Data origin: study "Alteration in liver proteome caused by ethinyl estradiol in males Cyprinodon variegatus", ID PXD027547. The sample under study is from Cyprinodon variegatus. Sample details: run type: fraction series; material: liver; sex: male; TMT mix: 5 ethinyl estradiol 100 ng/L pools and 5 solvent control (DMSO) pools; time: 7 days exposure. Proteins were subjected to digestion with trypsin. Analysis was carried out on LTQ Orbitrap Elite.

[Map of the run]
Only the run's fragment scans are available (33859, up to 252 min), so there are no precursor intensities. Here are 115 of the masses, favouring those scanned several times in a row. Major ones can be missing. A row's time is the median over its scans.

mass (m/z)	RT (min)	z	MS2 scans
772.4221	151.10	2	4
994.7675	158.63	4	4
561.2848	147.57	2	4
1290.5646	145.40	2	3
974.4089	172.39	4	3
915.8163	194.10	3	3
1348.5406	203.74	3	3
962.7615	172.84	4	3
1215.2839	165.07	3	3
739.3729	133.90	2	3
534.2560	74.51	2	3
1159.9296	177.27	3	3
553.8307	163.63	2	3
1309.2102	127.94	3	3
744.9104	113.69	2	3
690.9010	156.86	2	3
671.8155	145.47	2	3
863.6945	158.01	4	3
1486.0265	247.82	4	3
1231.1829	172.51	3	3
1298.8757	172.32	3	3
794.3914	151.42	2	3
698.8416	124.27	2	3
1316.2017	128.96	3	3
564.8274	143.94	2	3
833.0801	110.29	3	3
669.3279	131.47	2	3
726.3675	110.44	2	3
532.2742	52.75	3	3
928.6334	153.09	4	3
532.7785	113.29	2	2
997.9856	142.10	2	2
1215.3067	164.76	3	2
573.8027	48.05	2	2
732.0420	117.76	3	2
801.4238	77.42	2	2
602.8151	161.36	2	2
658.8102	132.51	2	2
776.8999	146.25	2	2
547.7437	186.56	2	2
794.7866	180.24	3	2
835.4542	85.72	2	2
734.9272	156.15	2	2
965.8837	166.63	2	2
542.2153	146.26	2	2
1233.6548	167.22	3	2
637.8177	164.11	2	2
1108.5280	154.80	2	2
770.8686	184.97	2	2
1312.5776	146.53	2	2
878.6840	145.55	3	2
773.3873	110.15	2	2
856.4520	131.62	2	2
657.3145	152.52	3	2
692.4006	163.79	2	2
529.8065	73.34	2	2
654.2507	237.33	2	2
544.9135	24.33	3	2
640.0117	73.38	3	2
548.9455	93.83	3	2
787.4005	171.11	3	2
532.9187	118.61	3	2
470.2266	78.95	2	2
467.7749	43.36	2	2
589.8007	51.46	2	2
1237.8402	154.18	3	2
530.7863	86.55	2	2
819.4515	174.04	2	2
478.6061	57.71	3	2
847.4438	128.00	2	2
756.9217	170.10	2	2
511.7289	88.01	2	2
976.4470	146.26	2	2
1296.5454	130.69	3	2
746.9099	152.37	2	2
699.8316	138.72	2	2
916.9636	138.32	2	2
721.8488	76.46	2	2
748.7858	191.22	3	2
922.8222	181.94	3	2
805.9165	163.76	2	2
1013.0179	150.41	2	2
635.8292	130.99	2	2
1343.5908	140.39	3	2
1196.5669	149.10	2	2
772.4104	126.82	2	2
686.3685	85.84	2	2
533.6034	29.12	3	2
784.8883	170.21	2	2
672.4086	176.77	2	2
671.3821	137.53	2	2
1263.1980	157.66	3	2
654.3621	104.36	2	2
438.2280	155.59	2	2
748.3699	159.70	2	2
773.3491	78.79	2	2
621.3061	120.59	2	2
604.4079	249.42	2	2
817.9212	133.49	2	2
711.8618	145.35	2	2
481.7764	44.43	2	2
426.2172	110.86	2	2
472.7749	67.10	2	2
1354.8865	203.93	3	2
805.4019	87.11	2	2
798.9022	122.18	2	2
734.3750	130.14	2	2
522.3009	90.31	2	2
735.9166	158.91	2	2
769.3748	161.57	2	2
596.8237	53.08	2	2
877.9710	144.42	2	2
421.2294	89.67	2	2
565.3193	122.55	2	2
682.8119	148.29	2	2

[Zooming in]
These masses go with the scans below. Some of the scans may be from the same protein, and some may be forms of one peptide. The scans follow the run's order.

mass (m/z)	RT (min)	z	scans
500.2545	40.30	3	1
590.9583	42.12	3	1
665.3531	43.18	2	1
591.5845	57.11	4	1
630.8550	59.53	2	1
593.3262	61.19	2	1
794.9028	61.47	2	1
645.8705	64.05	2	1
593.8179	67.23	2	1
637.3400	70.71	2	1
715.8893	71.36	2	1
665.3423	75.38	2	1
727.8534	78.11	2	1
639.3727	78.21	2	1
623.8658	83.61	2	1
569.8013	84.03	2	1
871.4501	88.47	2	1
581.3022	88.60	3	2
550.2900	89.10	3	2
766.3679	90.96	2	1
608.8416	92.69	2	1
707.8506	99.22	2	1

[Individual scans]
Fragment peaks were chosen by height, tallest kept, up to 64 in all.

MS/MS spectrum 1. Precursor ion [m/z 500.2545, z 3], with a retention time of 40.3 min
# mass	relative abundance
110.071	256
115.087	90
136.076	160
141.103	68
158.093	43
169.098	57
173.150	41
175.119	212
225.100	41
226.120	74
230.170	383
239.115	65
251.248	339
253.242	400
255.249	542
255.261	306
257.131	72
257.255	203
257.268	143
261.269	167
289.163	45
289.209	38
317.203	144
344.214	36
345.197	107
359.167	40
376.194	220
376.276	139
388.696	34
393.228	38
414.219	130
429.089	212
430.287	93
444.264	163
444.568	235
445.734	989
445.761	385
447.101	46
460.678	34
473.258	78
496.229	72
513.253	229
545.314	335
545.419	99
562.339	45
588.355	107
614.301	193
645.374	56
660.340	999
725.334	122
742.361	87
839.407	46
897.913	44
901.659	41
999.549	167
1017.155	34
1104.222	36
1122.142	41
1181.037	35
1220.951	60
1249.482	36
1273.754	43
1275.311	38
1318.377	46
Interpreted peaks: y1 +R at 175.119 | y2 +N at 289.163 | y3 +S at 376.194 | y4 +H at 513.253 | y4^2 at 257.131 | y5 +T at 614.301 | y6 +Q at 742.361 | y7 +P at 839.407 | b1 +(tmt)-S at 317.203 | b2 +L at 430.287 | b3 +D at 545.314 | b4 +D at 660.340 | y1-NH3 at 158.093 | y3-NH3 at 359.167 | y4-NH3 at 496.229 | y6-NH3 at 725.334 | a1 at 289.209 | imm. H at 110.071 | whole tag at 230.170
First choice: (tmt)-SLDDPQTHSNR
How sure: 99%

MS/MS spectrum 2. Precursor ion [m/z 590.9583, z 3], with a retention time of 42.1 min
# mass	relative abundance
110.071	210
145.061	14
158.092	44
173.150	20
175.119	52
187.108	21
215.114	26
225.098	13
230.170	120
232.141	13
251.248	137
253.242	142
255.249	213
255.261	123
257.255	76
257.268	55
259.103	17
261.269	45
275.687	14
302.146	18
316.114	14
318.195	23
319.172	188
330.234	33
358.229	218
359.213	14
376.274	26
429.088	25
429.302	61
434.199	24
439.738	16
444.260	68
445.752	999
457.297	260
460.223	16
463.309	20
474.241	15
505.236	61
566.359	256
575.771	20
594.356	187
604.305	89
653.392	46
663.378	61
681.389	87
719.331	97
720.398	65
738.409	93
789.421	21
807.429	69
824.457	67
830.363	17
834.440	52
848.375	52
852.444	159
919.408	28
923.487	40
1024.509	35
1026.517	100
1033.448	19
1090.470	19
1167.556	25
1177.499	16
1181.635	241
Interpreted peaks: y1 +R at 175.119 | y2 +G at 232.141 | y3 +S at 319.172 | y4 +D at 434.199 | y5 +A at 505.236 | y6 +V at 604.305 | y7 +D at 719.331 | y8 +E at 848.375 | y9 +A at 919.408 | y10 +N at 1033.448 | y11 +G at 1090.470 | y12 +S at 1177.499 | b1 +(tmt)-Q at 358.229 | b2 +V at 457.297 | b3 +H at 594.356 | b4 +S at 681.389 | b5 +G at 738.409 | b6 +N at 852.444 | b7 +A at 923.487 | b9 +ED at 1167.556 | y1-NH3 at 158.092 | y2-NH3 at 215.114 | y3-NH3 at 302.146 | y8-H2O at 830.363 | b4-H2O at 663.378 | b5-H2O at 720.398 | b6-H2O at 834.440 | b9-NH3^2 at 575.771 | a1 at 330.234 | a2 at 429.302 | a3 at 566.359 | a4 at 653.392 | a6 at 824.457 | internal SG at 145.061 | internal HS at 225.098 | internal SGN at 259.103 | internal AED at 316.114 | imm. H at 110.071 | whole tag at 230.170
First choice: (tmt)-QVHSGNAEDVADSGR
How sure: 99%

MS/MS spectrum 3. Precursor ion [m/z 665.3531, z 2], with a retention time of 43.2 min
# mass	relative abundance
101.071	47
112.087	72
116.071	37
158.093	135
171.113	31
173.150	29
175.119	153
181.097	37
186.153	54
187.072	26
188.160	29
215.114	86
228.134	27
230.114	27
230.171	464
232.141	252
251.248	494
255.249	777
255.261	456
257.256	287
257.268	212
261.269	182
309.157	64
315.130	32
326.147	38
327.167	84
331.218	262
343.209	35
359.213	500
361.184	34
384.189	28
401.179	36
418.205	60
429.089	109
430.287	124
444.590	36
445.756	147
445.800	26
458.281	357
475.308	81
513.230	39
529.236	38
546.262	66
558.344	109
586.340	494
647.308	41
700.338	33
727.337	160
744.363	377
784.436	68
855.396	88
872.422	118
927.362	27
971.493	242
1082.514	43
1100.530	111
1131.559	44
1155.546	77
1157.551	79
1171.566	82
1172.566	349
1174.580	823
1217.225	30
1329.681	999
Interpreted peaks: y1 +R at 175.119 | y2 +G at 232.141 | y3 +E at 361.184 | y4 +G at 418.205 | y5 +Q at 546.262 | y6 +T at 647.308 | y7 +P at 744.363 | y8 +Q at 872.422 | y9 +V at 971.493 | b1 +(tmt)-E at 359.213 | b2 +V at 458.281 | b3 +Q at 586.340 | b5 +PT at 784.436 | y1-NH3 at 158.093 | y2-NH3 at 215.114 | y4-NH3 at 401.179 | y5-NH3 at 529.236 | y7-NH3 at 727.337 | y8-NH3 at 855.396 | a1 at 331.218 | a2 at 430.287 | a3 at 558.344 | internal QPT-H2O at 309.157 | internal QGE at 315.130 | internal QPT at 327.167 | internal PTQG at 384.189 | internal PTQGE at 513.230 | imm. Q at 101.071 | imm. R-NH3 at 112.087 | whole tag at 230.171
First choice: (tmt)-EVQPTQGEGR
How sure: 99%

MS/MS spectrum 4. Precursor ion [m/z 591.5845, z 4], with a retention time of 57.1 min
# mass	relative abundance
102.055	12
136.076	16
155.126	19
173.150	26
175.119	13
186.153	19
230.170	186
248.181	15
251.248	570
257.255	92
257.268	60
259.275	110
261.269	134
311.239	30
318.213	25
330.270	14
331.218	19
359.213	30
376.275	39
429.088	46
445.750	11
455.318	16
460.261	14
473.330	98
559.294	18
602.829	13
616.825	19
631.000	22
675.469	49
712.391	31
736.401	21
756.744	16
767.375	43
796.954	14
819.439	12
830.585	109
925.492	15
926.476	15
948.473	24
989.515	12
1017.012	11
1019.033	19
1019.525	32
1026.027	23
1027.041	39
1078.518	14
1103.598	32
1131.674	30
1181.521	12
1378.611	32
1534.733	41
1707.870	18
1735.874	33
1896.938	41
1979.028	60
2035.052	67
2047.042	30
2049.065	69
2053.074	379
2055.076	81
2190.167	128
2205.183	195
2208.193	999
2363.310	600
Interpreted peaks: y1 +K(tmt) at 376.275 | y2 +P at 473.330 | y3 +K(tmt) at 830.585 | y6 +GED at 1131.674 | b1 +(tmt)-E at 359.213 | b5 at 1103.598 | b6^2 +E at 616.825 | b9^2 +GED at 767.375 | b10^3 +K(tmt) at 631.000 | y2-H2O at 455.318 | a1 at 331.218 | a2 at 460.261 | p at 2363.310 | imm. E at 102.055 | whole tag at 230.170
First choice: (tmt)-EEEK(tmt)EEGEDK(tmt)PK(tmt)
How sure: 90%

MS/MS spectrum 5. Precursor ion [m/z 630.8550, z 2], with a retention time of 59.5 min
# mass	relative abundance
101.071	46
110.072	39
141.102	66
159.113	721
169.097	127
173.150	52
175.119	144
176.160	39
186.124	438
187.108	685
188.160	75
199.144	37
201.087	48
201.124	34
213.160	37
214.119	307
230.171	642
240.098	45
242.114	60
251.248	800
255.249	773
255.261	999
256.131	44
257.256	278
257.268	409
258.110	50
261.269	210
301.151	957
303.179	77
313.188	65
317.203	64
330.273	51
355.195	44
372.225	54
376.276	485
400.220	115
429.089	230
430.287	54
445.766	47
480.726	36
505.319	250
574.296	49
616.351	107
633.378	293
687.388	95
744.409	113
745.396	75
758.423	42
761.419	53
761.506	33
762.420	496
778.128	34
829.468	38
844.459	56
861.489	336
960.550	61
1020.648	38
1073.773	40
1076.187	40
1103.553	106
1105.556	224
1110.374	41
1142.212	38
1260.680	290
Interpreted peaks: y1 +K(tmt) at 376.276 | y2 +E at 505.319 | y3 +Q at 633.378 | y4 +E at 762.420 | y5 +V at 861.489 | y6 +V at 960.550 | b2 +SV at 187.108 | b3 +N at 301.151 | b4 +V at 400.220 | y3-NH3 at 616.351 | y4-H2O at 744.409 | y4-NH3 at 745.396 | y5-NH3 at 844.459 | b2-H2O at 169.097 | a2 at 159.113 | a4 at 372.225 | internal VNV at 313.188 | imm. Q at 101.071 | whole tag at 230.171
First choice: SVNVVEQEK(tmt)
How sure: 99%

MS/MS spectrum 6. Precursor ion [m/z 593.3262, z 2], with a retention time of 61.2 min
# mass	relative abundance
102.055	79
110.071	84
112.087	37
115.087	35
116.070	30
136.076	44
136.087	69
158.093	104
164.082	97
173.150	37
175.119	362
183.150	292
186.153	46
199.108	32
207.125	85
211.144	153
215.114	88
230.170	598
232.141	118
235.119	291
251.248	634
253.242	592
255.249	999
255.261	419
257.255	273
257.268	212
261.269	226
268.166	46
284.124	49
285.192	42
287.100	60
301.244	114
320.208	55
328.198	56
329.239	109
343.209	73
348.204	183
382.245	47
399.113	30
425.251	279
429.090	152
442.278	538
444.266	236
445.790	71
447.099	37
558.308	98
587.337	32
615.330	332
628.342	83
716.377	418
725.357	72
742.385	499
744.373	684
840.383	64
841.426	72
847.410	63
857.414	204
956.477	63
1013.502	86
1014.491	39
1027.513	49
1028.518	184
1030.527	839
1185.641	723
Interpreted peaks: y1 +R at 175.119 | y2 +G at 232.141 | y4 +PI at 442.278 | y6 +GE at 628.342 | y7 +N at 742.385 | y8 +D at 857.414 | b1 +(tmt)-V at 329.239 | b2 +D at 444.266 | b3 +N at 558.308 | b4 +G at 615.330 | b5 +E at 744.373 | b6 +P at 841.426 | y1-NH3 at 158.093 | y2-NH3 at 215.114 | y3-NH3 at 328.198 | y4-NH3 at 425.251 | y7-NH3 at 725.357 | y8-NH3 at 840.383 | a1 at 301.244 | a4 at 587.337 | a5 at 716.377 | p at 1185.641 | internal PIG at 268.166 | internal GEP at 284.124 | internal DNG at 287.100 | imm. E at 102.055 | imm. R-NH3 at 112.087 | whole tag at 230.170
First choice: (tmt)-VDNGEPIGR
How sure: 99%

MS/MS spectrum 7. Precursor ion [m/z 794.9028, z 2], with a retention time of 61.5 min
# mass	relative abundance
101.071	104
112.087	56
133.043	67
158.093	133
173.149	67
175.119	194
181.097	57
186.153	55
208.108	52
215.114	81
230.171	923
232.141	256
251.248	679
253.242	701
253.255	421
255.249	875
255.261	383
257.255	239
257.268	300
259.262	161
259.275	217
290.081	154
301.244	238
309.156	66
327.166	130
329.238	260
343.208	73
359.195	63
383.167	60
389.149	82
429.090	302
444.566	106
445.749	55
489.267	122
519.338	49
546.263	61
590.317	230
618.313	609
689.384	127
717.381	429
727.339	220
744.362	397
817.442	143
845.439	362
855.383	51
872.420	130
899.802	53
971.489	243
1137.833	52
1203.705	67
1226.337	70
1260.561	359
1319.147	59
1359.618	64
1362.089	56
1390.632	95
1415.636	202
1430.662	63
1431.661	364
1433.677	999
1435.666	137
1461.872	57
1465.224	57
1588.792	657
Relative to scan 3, this peptide measures about 259.10 Da heavier. Shared peaks include that scan's y1, y2, y5, y7, y8 and y9. Shifted by that mass: that scan's b1 to 618.313 (b3 here), b2 to 717.381 (b4 here), b3 to 845.439 (b5 here).
Interpreted peaks: y1 +R at 175.119 | y2 +G at 232.141 | y5 +QGE at 546.263 | y7 +PT at 744.362 | y8 +Q at 872.420 | y9 +V at 971.489 | y11 +C(cam)E at 1260.561 | b1 +(tmt)-V at 329.238 | b2 +C(cam) at 489.267 | b3 +E at 618.313 | b4 +V at 717.381 | b5 +Q at 845.439 | y1-NH3 at 158.093 | y2-NH3 at 215.114 | y7-NH3 at 727.339 | a1 at 301.244 | a3 at 590.317 | a4 at 689.384 | a5 at 817.442 | p at 1588.792 | internal QPT-H2O at 309.156 | internal QPT at 327.166 | internal C(cam)EV at 389.149 | imm. Q at 101.071 | imm. R-NH3 at 112.087 | imm. C(cam) at 133.043 | whole tag at 230.171
First choice: (tmt)-VC(cam)EVQPTQGEGR
How sure: 99%

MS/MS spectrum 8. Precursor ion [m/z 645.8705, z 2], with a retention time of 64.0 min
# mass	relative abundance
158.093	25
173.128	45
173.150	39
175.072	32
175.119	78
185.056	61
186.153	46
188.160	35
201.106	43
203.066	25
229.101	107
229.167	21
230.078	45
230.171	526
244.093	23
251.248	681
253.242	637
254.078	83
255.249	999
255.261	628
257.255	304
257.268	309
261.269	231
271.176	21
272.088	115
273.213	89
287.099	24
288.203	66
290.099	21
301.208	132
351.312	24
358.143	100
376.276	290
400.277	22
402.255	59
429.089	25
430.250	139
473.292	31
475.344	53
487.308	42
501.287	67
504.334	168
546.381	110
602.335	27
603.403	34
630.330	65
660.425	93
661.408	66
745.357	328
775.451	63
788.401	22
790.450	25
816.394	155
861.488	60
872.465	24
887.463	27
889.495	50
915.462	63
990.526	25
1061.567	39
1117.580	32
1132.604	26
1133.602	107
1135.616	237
Interpreted peaks: y1 +K(tmt) at 376.276 | y2 +V at 475.344 | y3 +A at 546.381 | y4 +D at 661.408 | y5 +E at 790.450 | y6 +A at 861.488 | y7 +E at 990.526 | b1 +(tmt)-A at 301.208 | b2 +E at 430.250 | b3 +A at 501.287 | b4 +E at 630.330 | b5 +D at 745.357 | b6 +A at 816.394 | b7 +V at 915.462 | a1 at 273.213 | a2 at 402.255 | a3 at 473.292 | a4 at 602.335 | a6 at 788.401 | a7 at 887.463 | whole tag at 230.171
First choice: (tmt)-AEAEDAVK(tmt)
How sure: 99%

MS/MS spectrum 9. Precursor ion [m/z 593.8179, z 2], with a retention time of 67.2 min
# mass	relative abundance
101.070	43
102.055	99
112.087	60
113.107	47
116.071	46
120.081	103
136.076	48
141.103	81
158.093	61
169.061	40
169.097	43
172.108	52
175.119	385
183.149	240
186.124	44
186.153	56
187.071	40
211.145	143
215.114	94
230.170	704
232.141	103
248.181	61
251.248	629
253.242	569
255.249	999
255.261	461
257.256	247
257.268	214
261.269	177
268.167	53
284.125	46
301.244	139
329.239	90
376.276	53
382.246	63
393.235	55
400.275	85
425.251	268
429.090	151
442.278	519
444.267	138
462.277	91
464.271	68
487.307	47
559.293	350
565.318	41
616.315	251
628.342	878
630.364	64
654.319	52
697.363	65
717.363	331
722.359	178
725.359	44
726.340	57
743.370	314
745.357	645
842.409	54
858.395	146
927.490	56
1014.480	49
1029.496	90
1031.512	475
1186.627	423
Against scan 6, this peptide measures about 0.98 Da heavier. Recurring here: that scan's b1, b2, y1, y2, y4 and y6. Shifted by that mass: scan 6's b3 to 559.293, b4 to 616.315, b5 to 745.357, b6 to 842.409, y7 to 743.370.
Interpreted peaks: y1 +R at 175.119 | y2 +G at 232.141 | y4 +PI at 442.278 | y6 +GE at 628.342 | y7 +N(deam) at 743.370 | y8 +D at 858.395 | b1 +(tmt)-V at 329.239 | b2 +D at 444.267 | b3 +N(deam) at 559.293 | b4 +G at 616.315 | b5 +E at 745.357 | b6 +P at 842.409 | y1-NH3 at 158.093 | y2-NH3 at 215.114 | y4-NH3 at 425.251 | y7-H2O at 725.359 | y7-NH3 at 726.340 | a1 at 301.244 | a5 at 717.363 | p at 1186.627 | internal PIG at 268.167 | internal GEP at 284.125 | imm. E at 102.055 | imm. R-NH3 at 112.087 | whole tag at 230.170
First choice: (tmt)-VDN(deam)GEPIGR
How sure: 99%

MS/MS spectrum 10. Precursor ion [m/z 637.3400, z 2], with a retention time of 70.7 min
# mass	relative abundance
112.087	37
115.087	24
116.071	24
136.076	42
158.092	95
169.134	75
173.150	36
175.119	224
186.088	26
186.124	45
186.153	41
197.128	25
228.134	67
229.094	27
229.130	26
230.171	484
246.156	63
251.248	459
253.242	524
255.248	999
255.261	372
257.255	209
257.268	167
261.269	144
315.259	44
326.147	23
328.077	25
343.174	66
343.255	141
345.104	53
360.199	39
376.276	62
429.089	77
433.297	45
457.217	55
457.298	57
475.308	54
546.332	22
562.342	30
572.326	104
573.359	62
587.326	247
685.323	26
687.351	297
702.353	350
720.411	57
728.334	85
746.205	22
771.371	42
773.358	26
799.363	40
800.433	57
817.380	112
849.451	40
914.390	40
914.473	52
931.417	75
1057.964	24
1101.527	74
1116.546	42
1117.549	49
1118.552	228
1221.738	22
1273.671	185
Interpreted peaks: y1 +R at 175.119 | y2 +A at 246.156 | y3 +N at 360.199 | y5 +LN at 587.326 | y6 +D at 702.353 | y7 +N(deam) at 817.380 | y8 +N at 931.417 | b1 +(tmt)-L at 343.255 | b2 +N at 457.298 | b3 +N(deam) at 572.326 | b4 +D at 687.351 | b5 +L at 800.433 | b6 +N at 914.473 | y1-NH3 at 158.092 | y2-NH3 at 229.130 | y3-NH3 at 343.174 | y4-NH3 at 457.217 | y6-NH3 at 685.323 | y7-H2O at 799.363 | y8-NH3 at 914.390 | a1 at 315.259 | p at 1273.671 | internal NN(deam)D at 345.104 | imm. R-NH3 at 112.087 | whole tag at 230.171
First choice: (tmt)-LNN(deam)DLNNAR
How sure: 99%

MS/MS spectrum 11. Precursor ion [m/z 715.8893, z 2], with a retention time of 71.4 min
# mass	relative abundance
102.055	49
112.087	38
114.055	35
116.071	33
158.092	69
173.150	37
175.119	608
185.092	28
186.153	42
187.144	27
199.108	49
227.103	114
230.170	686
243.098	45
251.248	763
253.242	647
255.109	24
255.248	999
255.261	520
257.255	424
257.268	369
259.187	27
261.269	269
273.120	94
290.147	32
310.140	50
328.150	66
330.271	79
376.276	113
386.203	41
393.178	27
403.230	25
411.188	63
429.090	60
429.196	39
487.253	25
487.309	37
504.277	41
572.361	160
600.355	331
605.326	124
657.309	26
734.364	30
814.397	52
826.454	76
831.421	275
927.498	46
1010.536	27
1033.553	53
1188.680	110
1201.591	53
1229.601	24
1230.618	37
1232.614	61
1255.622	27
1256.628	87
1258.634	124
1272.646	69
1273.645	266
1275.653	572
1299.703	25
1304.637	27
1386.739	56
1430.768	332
Interpreted peaks: y1 +R at 175.119 | y2 +D at 290.147 | y3 +L at 403.230 | y4 +T at 504.277 | y5 +T at 605.326 | y6 +E at 734.364 | y7 +P at 831.421 | y8 +K(tmt) at 1188.680 | b1 +(ac)-A at 114.055 | b2 +E at 243.098 | b3 +K(tmt) at 600.355 | b5 +PE at 826.454 | b6 +T at 927.498 | y1-NH3 at 158.092 | y2-NH3 at 273.120 | y3-NH3 at 386.203 | y4-NH3 at 487.253 | y7-NH3 at 814.397 | y9-H2O at 1299.703 | b7-H2O at 1010.536 | a3 at 572.361 | p at 1430.768 | internal PET-H2O at 310.140 | internal PET at 328.150 | internal PETT at 429.196 | internal PETTLD at 657.309 | imm. E at 102.055 | imm. R-NH3 at 112.087 | whole tag at 230.170
First choice: (ac)-AEK(tmt)PETTLDR
How sure: 99%

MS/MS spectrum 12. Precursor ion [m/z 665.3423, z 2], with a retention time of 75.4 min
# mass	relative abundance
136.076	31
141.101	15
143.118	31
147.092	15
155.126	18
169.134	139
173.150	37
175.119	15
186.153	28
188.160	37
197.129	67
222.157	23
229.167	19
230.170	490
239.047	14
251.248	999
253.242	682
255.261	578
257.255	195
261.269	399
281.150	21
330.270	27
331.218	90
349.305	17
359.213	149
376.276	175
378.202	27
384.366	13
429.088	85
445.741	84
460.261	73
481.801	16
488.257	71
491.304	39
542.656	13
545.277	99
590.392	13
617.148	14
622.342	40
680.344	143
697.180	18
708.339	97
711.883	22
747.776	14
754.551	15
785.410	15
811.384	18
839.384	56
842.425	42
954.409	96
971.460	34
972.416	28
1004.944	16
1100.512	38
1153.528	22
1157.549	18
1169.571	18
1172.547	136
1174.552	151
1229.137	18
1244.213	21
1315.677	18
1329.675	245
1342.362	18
Interpreted peaks: y1 +K(tmt) at 376.276 | y2 +D at 491.304 | y3 +M at 622.342 | y4 +Y at 785.410 | y5 +G at 842.425 | y6 +E at 971.460 | b1 +(tmt)-E at 359.213 | b2 +E at 488.257 | b3 +G at 545.277 | b4 +Y at 708.339 | b5 +M at 839.384 | b6 +D at 954.409 | a1 at 331.218 | a2 at 460.261 | a4 at 680.344 | a5 at 811.384 | p at 1329.675 | imm. Y at 136.076 | whole tag at 230.170
First choice: (tmt)-EEGYMDK(tmt)
How sure: 99%

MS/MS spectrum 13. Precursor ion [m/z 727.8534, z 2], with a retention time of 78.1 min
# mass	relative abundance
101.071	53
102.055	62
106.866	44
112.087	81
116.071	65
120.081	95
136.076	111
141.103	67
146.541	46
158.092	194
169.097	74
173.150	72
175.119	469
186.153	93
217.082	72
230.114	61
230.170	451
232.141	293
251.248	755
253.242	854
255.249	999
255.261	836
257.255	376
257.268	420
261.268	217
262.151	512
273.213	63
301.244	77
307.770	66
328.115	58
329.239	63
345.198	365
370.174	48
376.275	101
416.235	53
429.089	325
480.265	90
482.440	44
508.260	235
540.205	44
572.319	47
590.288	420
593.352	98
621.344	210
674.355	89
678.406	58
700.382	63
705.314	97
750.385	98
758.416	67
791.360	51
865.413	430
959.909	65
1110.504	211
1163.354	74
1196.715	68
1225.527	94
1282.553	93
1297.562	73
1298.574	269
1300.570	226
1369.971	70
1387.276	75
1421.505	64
Interpreted peaks: y1 +R at 175.119 | y2 +G at 232.141 | y5 +TQE at 590.288 | y6 +D at 705.314 | y9 +YLE at 1110.504 | b1 +(tmt)-D at 345.198 | b2 +Y at 508.260 | b3 +L at 621.344 | b4 +E at 750.385 | b5 +D at 865.413 | y1-NH3 at 158.092 | a2 at 480.265 | a3 at 593.352 | imm. Q at 101.071 | imm. E at 102.055 | imm. R-NH3 at 112.087 | imm. Y at 136.076 | whole tag at 230.170
First choice: (tmt)-DYLEDTQEGR
How sure: 99%

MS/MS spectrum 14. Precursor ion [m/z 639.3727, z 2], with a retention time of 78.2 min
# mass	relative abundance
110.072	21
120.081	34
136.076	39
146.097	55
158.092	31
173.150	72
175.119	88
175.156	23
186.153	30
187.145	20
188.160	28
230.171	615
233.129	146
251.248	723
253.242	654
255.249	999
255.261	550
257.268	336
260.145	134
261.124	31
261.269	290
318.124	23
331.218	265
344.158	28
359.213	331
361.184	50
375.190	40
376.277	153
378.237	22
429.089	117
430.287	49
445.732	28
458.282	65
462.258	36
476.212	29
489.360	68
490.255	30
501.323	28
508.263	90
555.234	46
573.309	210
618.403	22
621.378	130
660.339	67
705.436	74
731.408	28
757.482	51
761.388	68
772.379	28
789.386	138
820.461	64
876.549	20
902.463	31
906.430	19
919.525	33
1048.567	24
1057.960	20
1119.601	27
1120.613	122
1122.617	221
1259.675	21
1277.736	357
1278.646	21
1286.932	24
Interpreted peaks: y1 +K(tmt) at 376.277 | y2 +L at 489.360 | y3 +E at 618.403 | y4 +S at 705.436 | y5 +D at 820.461 | y6 +V at 919.525 | b1 +(tmt)-E at 359.213 | b2 +V at 458.282 | b3 +D at 573.309 | b4 +S at 660.339 | b5 +E at 789.386 | b6 +L at 902.463 | a1 at 331.218 | a2 at 430.287 | a5 at 761.388 | p at 1277.736 | whole tag at 230.171
First choice: (tmt)-EVDSELK(tmt)
How sure: 85%
Alternative assignments: none of these (15%)

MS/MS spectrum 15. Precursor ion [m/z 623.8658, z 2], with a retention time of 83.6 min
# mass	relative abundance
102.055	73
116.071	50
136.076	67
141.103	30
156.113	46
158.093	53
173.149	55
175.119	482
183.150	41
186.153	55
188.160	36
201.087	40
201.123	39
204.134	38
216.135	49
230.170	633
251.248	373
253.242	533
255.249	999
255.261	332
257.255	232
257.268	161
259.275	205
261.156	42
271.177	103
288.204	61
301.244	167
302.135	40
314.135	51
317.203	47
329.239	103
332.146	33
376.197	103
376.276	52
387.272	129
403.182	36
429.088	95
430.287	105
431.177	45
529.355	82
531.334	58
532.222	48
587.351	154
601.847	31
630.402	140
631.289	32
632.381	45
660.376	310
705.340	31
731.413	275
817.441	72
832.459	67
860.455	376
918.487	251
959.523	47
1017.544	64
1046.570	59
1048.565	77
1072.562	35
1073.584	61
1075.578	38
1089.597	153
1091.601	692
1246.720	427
Interpreted peaks: y1 +R at 175.119 | y2 +L at 288.204 | y3 +V at 387.272 | y5 +AE at 587.351 | y7 +TE at 817.441 | y8 +T at 918.487 | b1 +(tmt)-V at 329.239 | b2 +T at 430.287 | b3 +T at 531.334 | b4 +E at 660.376 | b5 +A at 731.413 | b6 +E at 860.455 | b7 +V at 959.523 | y1-NH3 at 158.093 | y2-NH3 at 271.177 | a1 at 301.244 | a4 at 632.381 | a6 at 832.459 | p at 1246.720 | internal TEA at 302.135 | internal TTE-H2O at 314.135 | internal TTE at 332.146 | internal TTEA at 403.182 | internal TEAE at 431.177 | imm. E at 102.055 | whole tag at 230.170
First choice: (tmt)-VTTEAEVLR
How sure: 99%

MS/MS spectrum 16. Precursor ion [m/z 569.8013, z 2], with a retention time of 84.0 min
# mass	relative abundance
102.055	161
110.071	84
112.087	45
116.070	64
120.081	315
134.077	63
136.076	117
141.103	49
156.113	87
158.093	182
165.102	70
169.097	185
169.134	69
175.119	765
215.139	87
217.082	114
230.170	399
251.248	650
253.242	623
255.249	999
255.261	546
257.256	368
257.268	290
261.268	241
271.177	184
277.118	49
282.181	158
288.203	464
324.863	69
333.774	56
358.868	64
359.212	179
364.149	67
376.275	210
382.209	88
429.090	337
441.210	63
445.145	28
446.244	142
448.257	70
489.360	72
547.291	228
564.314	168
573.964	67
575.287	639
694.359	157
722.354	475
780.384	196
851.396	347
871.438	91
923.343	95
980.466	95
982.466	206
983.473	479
Interpreted peaks: y1 +R at 175.119 | y2 +I at 288.203 | y4 +FE at 564.314 | y6 +SE at 780.384 | b1 +(tmt)-E at 359.212 | b2 +S at 446.244 | b3 +E at 575.287 | b4 +F at 722.354 | b5 +E at 851.396 | y1-NH3 at 158.093 | y2-NH3 at 271.177 | a3 at 547.291 | a4 at 694.359 | internal SEF at 364.149 | imm. E at 102.055 | imm. R-NH3 at 112.087 | imm. F at 120.081 | whole tag at 230.170
First choice: (tmt)-ESEFEIR
How sure: 85%
Alternative assignments: none of these (15%)

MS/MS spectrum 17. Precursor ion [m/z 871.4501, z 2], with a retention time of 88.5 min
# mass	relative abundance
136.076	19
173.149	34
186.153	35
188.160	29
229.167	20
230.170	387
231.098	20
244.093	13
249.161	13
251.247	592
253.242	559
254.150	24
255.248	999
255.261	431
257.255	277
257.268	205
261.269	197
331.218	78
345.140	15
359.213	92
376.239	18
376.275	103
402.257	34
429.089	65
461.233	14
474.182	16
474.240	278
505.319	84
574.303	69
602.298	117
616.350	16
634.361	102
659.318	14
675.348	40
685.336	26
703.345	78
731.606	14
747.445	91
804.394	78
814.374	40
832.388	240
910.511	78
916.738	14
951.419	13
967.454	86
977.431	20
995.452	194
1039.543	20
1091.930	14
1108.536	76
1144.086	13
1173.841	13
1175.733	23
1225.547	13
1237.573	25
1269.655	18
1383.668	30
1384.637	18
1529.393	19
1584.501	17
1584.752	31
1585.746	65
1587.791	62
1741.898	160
Interpreted peaks: y1 +K(tmt) at 376.275 | y2 +E at 505.319 | y3 +E at 634.361 | y4 +I at 747.445 | y5 +Y at 910.511 | y6 +E at 1039.543 | b1 +(tmt)-E at 359.213 | b2 +D at 474.240 | b3 +Q at 602.298 | b4 +T at 703.345 | b5 +E at 832.388 | b6 +Y at 995.452 | b7 +I at 1108.536 | b8 +E at 1237.573 | y3-H2O at 616.350 | b4-H2O at 685.336 | b5-H2O at 814.374 | a1 at 331.218 | a3 at 574.303 | a4 at 675.348 | a5 at 804.394 | a6 at 967.454 | p at 1741.898 | internal DQT at 345.140 | internal DQTE at 474.182 | imm. Y at 136.076 | whole tag at 230.170
First choice: (tmt)-EDQTEYIEEK(tmt)
How sure: 99%

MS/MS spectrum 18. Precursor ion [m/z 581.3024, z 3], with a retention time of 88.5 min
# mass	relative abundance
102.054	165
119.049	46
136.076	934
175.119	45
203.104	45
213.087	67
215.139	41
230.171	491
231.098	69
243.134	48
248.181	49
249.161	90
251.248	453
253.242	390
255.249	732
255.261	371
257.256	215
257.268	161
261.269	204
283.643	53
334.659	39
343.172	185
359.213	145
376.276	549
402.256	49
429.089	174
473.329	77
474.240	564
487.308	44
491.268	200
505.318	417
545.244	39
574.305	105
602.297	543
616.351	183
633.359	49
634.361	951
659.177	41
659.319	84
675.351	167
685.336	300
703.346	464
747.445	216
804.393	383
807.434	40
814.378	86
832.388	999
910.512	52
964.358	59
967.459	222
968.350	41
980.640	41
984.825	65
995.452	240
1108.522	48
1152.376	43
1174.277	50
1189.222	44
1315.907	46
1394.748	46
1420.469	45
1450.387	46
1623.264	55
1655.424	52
Same neutral mass as scan 17, at another charge and at about the same time. The peaks in common include scan 17's b4, b5, b6, y1, y2, y3, y4 and y5.
Interpreted peaks: y1 +K(tmt) at 376.276 | y2 +E at 505.318 | y3 +E at 634.361 | y4 +I at 747.445 | y5 +Y at 910.512 | b1 +(tmt)-E at 359.213 | b2 +D at 474.240 | b3 +Q at 602.297 | b4 +T at 703.346 | b5 +E at 832.388 | b6 +Y at 995.452 | y2-H2O at 487.308 | y3-H2O at 616.351 | b4-H2O at 685.336 | b5-H2O at 814.378 | a3 at 574.305 | a4 at 675.351 | a5 at 804.393 | a6 at 967.459 | internal TE-CO at 203.104 | internal TE-H2O at 213.087 | internal IE-CO at 215.139 | internal TE at 231.098 | internal IE at 243.134 | imm. E at 102.054 | imm. Y at 136.076 | whole tag at 230.171
First choice: (tmt)-EDQTEYIEEK(tmt)
How sure: 99%

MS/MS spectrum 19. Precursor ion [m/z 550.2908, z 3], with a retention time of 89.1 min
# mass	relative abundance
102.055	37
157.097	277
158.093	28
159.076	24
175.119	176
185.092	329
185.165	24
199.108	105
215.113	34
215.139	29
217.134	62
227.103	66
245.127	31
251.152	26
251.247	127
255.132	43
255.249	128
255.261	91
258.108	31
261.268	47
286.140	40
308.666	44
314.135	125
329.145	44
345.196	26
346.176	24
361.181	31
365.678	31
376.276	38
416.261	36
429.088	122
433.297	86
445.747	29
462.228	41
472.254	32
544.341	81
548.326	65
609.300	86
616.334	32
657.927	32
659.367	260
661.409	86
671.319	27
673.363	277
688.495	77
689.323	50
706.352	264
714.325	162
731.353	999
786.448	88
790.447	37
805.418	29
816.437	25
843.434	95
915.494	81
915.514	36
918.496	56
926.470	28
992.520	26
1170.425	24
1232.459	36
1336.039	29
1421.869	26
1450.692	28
Interpreted peaks: y1 +R at 175.119 | y3 +GE at 361.181 | y4 +T at 462.228 | y5 +F at 609.300 | y6 +P at 706.352 | y7 +V at 805.418 | y8 +I at 918.496 | b1 +(tmt)-D at 345.196 | b2^2 +R at 251.152 | b3 +D at 616.334 | b3^2 at 308.666 | b4 +D at 731.353 | b6^2 +IV at 472.254 | b10^2 at 673.363 | y1-NH3 at 158.093 | y6-NH3 at 689.323 | b4-NH3 at 714.325 | b6-NH3 at 926.470 | internal TG at 159.076 | internal PF-CO at 217.134 | internal PF at 245.127 | internal PFT at 346.176 | imm. E at 102.055
First choice: (tmt)-DRDDIVPFTGER
How sure: 99%

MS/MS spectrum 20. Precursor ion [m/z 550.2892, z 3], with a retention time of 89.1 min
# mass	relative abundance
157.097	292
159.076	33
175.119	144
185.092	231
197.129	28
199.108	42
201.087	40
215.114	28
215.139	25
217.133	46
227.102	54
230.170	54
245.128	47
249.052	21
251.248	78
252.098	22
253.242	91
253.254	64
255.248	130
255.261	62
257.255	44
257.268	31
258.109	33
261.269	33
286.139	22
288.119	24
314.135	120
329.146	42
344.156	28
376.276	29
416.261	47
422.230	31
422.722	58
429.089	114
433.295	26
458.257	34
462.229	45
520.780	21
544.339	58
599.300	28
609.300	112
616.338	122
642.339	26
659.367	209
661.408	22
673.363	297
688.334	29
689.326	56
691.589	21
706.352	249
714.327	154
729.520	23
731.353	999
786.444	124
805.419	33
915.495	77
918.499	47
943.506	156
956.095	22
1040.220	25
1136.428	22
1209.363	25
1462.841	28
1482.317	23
The same precursor as scan 19 and at about the same time. Recurring here: that scan's b4, y1, y4, y5, y6, y7 and y8.
Interpreted peaks: y1 +R at 175.119 | y4 +TGE at 462.229 | y5 +F at 609.300 | y6 +P at 706.352 | y7 +V at 805.419 | y8 +I at 918.499 | b4 at 731.353 | b5^2 +I at 422.722 | b6 +V at 943.506 | b7^2 +P at 520.780 | y3-NH3 at 344.156 | y6-H2O at 688.334 | y6-NH3 at 689.326 | b3-NH3 at 599.300 | b4-NH3 at 714.327 | internal TG at 159.076 | internal VP at 197.129 | internal PF-CO at 217.133 | internal PF at 245.128 | internal TGE at 288.119 | whole tag at 230.170
First choice: (tmt)-DRDDIVPFTGER
How sure: 99%

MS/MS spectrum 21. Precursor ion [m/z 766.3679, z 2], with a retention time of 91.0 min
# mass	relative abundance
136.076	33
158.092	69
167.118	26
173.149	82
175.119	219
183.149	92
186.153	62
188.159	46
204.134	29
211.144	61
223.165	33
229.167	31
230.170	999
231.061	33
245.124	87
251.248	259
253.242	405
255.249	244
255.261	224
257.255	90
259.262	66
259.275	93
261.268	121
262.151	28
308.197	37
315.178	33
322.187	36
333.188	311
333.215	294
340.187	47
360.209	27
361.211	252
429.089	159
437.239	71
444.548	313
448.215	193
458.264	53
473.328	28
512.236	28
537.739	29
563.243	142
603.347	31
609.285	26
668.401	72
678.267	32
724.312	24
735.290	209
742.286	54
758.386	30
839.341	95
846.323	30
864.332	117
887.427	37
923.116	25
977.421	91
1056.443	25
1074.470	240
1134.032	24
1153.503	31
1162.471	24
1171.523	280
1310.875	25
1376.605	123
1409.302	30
Interpreted peaks: y1 +R at 175.119 | y2 +S at 262.151 | y3 +A at 333.188 | y4 +D at 448.215 | y5 +D at 563.243 | y6 +D at 678.267 | y7 +G at 735.290 | y8 +E at 864.332 | y9 +L at 977.421 | y10 +P at 1074.470 | y10^2 at 537.739 | y11 +P at 1171.523 | b1 +(tmt)-M at 361.211 | b2 +P at 458.264 | b4 +PL at 668.401 | y1-NH3 at 158.092 | y2-NH3 at 245.124 | y3-H2O at 315.178 | y8-H2O at 846.323 | y11-H2O at 1153.503 | a1 at 333.215 | internal PPL at 308.197 | internal PLE at 340.187 | internal PPLE at 437.239 | internal PLEGD at 512.236 | internal PPLEGD at 609.285 | whole tag at 230.170
First choice: (tmt)-MPPLEGDDDASR
How sure: 99%

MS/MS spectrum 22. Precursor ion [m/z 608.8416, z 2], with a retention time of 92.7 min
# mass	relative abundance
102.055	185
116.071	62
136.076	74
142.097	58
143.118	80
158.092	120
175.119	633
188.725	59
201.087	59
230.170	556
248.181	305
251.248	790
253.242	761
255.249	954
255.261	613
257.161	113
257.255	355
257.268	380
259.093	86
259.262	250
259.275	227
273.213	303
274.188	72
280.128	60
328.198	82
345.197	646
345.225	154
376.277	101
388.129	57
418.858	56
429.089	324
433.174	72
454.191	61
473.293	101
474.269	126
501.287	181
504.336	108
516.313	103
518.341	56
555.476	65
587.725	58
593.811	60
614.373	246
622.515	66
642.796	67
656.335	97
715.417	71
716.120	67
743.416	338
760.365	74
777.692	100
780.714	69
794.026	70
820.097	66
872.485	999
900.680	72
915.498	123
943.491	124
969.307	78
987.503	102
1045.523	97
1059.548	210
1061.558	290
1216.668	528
Interpreted peaks: y1 +R at 175.119 | y2 +V at 274.188 | y3 +A at 345.225 | y4 +E at 474.269 | y8 at 872.485 | b1 +(tmt)-N(deam) at 345.197 | b3 +GV at 501.287 | b4 +L at 614.373 | b5 +E at 743.416 | b7 +EA at 943.491 | y1-NH3 at 158.092 | y2-NH3 at 257.161 | y3-NH3 at 328.198 | a3 at 473.293 | a5 at 715.417 | a7 at 915.498 | p at 1216.668 | imm. E at 102.055 | whole tag at 230.170
First choice: (tmt)-N(deam)GVLEEAVR
How sure: 99%

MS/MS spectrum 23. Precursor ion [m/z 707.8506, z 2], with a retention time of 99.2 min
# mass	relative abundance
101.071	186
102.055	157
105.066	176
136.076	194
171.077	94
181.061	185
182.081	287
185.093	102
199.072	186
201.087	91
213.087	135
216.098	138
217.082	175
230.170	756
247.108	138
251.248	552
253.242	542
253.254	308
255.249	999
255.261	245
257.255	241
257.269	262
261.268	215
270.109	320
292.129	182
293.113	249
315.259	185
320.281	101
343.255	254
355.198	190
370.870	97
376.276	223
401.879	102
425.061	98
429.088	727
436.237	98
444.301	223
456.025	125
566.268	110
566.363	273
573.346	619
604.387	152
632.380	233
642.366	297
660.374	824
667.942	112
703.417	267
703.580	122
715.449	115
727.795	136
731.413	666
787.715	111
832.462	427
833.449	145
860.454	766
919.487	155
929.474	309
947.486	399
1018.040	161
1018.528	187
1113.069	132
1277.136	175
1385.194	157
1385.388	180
Interpreted peaks: y1 +Y at 182.081 | b1 +(tmt)-L at 343.255 | b2 +T at 444.301 | b3 +E at 573.346 | b4 +S at 660.374 | b5 +A at 731.413 | b6 +E at 860.454 | b7 +S at 947.486 | b8 +A at 1018.528 | y2-H2O at 292.129 | y2-NH3 at 293.113 | b4-H2O at 642.366 | b7-H2O at 929.474 | a1 at 315.259 | a4 at 632.380 | a5 at 703.417 | a6 at 832.462 | a7 at 919.487 | imm. Q at 101.071 | imm. E at 102.055 | imm. Y at 136.076 | whole tag at 230.170
First choice: (tmt)-LTESAESASQY
How sure: 99%

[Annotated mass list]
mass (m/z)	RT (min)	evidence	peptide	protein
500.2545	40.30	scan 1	(tmt)-SLDDPQTHSNR	Heat shock protein 90, alpha (cytosolic), class B member 1 (A0A3Q2DPU2)
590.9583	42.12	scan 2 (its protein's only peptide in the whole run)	(tmt)-QVHSGNAEDVADSGR	Latexin (A0A3Q2DPP1) (rests on one peptide)
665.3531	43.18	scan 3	(tmt)-EVQPTQGEGR	ELAV-like protein (A0A3Q2D623)
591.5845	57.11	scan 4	(tmt)-EEEK(tmt)EEGEDK(tmt)PK(tmt)	Heat shock protein 90, alpha (cytosolic), class B member 1 (A0A3Q2DPU2)
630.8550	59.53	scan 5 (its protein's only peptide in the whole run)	SVNVVEQEK(tmt)	phosphopyruvate hydratase (A0A3Q2CIT6) (rests on one peptide)
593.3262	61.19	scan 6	(tmt)-VDNGEPIGR	Heat shock protein 90, alpha (cytosolic), class B member 1 (A0A3Q2DPU2)
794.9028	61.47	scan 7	(tmt)-VC(cam)EVQPTQGEGR	ELAV-like protein (A0A3Q2D623)
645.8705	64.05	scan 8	(tmt)-AEAEDAVK(tmt)	ELAV-like protein (A0A3Q2D623)
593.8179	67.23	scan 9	(tmt)-VDN(deam)GEPIGR	Heat shock protein 90, alpha (cytosolic), class B member 1 (A0A3Q2DPU2)
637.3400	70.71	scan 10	(tmt)-LNN(deam)DLNNAR	Apolipoprotein A-I-like (A0A3Q2G1M8)
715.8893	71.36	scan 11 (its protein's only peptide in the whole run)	(ac)-AEK(tmt)PETTLDR	Ribosomal L1 domain-containing protein 1 (A0A3Q2DMV8) (rests on one peptide)
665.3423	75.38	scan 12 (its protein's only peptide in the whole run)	(tmt)-EEGYMDK(tmt)	Crystallin, zeta (quinone reductase) (A0A3Q2G0L5) (rests on one peptide)
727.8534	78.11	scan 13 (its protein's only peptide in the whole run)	(tmt)-DYLEDTQEGR	Squalene synthase (A0A3Q2DIK4) (rests on one peptide)
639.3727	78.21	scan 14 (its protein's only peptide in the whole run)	(tmt)-EVDSELK(tmt)	Solute carrier family 35 member A1 (A0A3Q2DNV4) (rests on one peptide)
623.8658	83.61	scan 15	(tmt)-VTTEAEVLR	Apolipoprotein A-I-like (A0A3Q2G1M8)
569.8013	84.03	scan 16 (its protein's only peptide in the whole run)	(tmt)-ESEFEIR	Chromosome 6 open reading frame 120 (A0A3Q2D0V6) (rests on one peptide)
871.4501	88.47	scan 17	(tmt)-EDQTEYIEEK(tmt)	Heat shock protein 90, alpha (cytosolic), class B member 1 (A0A3Q2DPU2)
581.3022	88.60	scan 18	(tmt)-EDQTEYIEEK(tmt)	Heat shock protein 90, alpha (cytosolic), class B member 1 (A0A3Q2DPU2)
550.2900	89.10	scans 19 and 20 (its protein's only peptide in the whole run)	(tmt)-DRDDIVPFTGER	Tropomodulin 2 (A0A3Q2E431) (rests on one peptide)
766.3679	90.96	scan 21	(tmt)-MPPLEGDDDASR	Heat shock protein 90, alpha (cytosolic), class B member 1 (A0A3Q2DPU2)
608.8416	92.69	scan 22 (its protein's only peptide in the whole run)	(tmt)-N(deam)GVLEEAVR	Heme oxygenase (A0A3Q2FG70) (rests on one peptide)
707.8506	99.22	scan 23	(tmt)-LTESAESASQY	Apolipoprotein A-I-like (A0A3Q2G1M8)

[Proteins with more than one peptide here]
- Scans 1, 4, 6, 9, 17, 18 and 21: 5 peptides of Heat shock protein 90, alpha (cytosolic), class B member 1 (A0A3Q2DPU2). These scans cover residues 168-176, 186-195, 237-248, 668-678 and 708-719 of its 724 residues.
- Scans 3, 7 and 8: 3 peptides of ELAV-like protein (A0A3Q2D623). These scans cover residues 13-24 and 198-205 of its 364 residues.
- Scans 10, 15 and 23: 3 peptides of Apolipoprotein A-I-like (A0A3Q2G1M8). These scans cover residues 67-77, 96-104 and 107-115 of its 255 residues.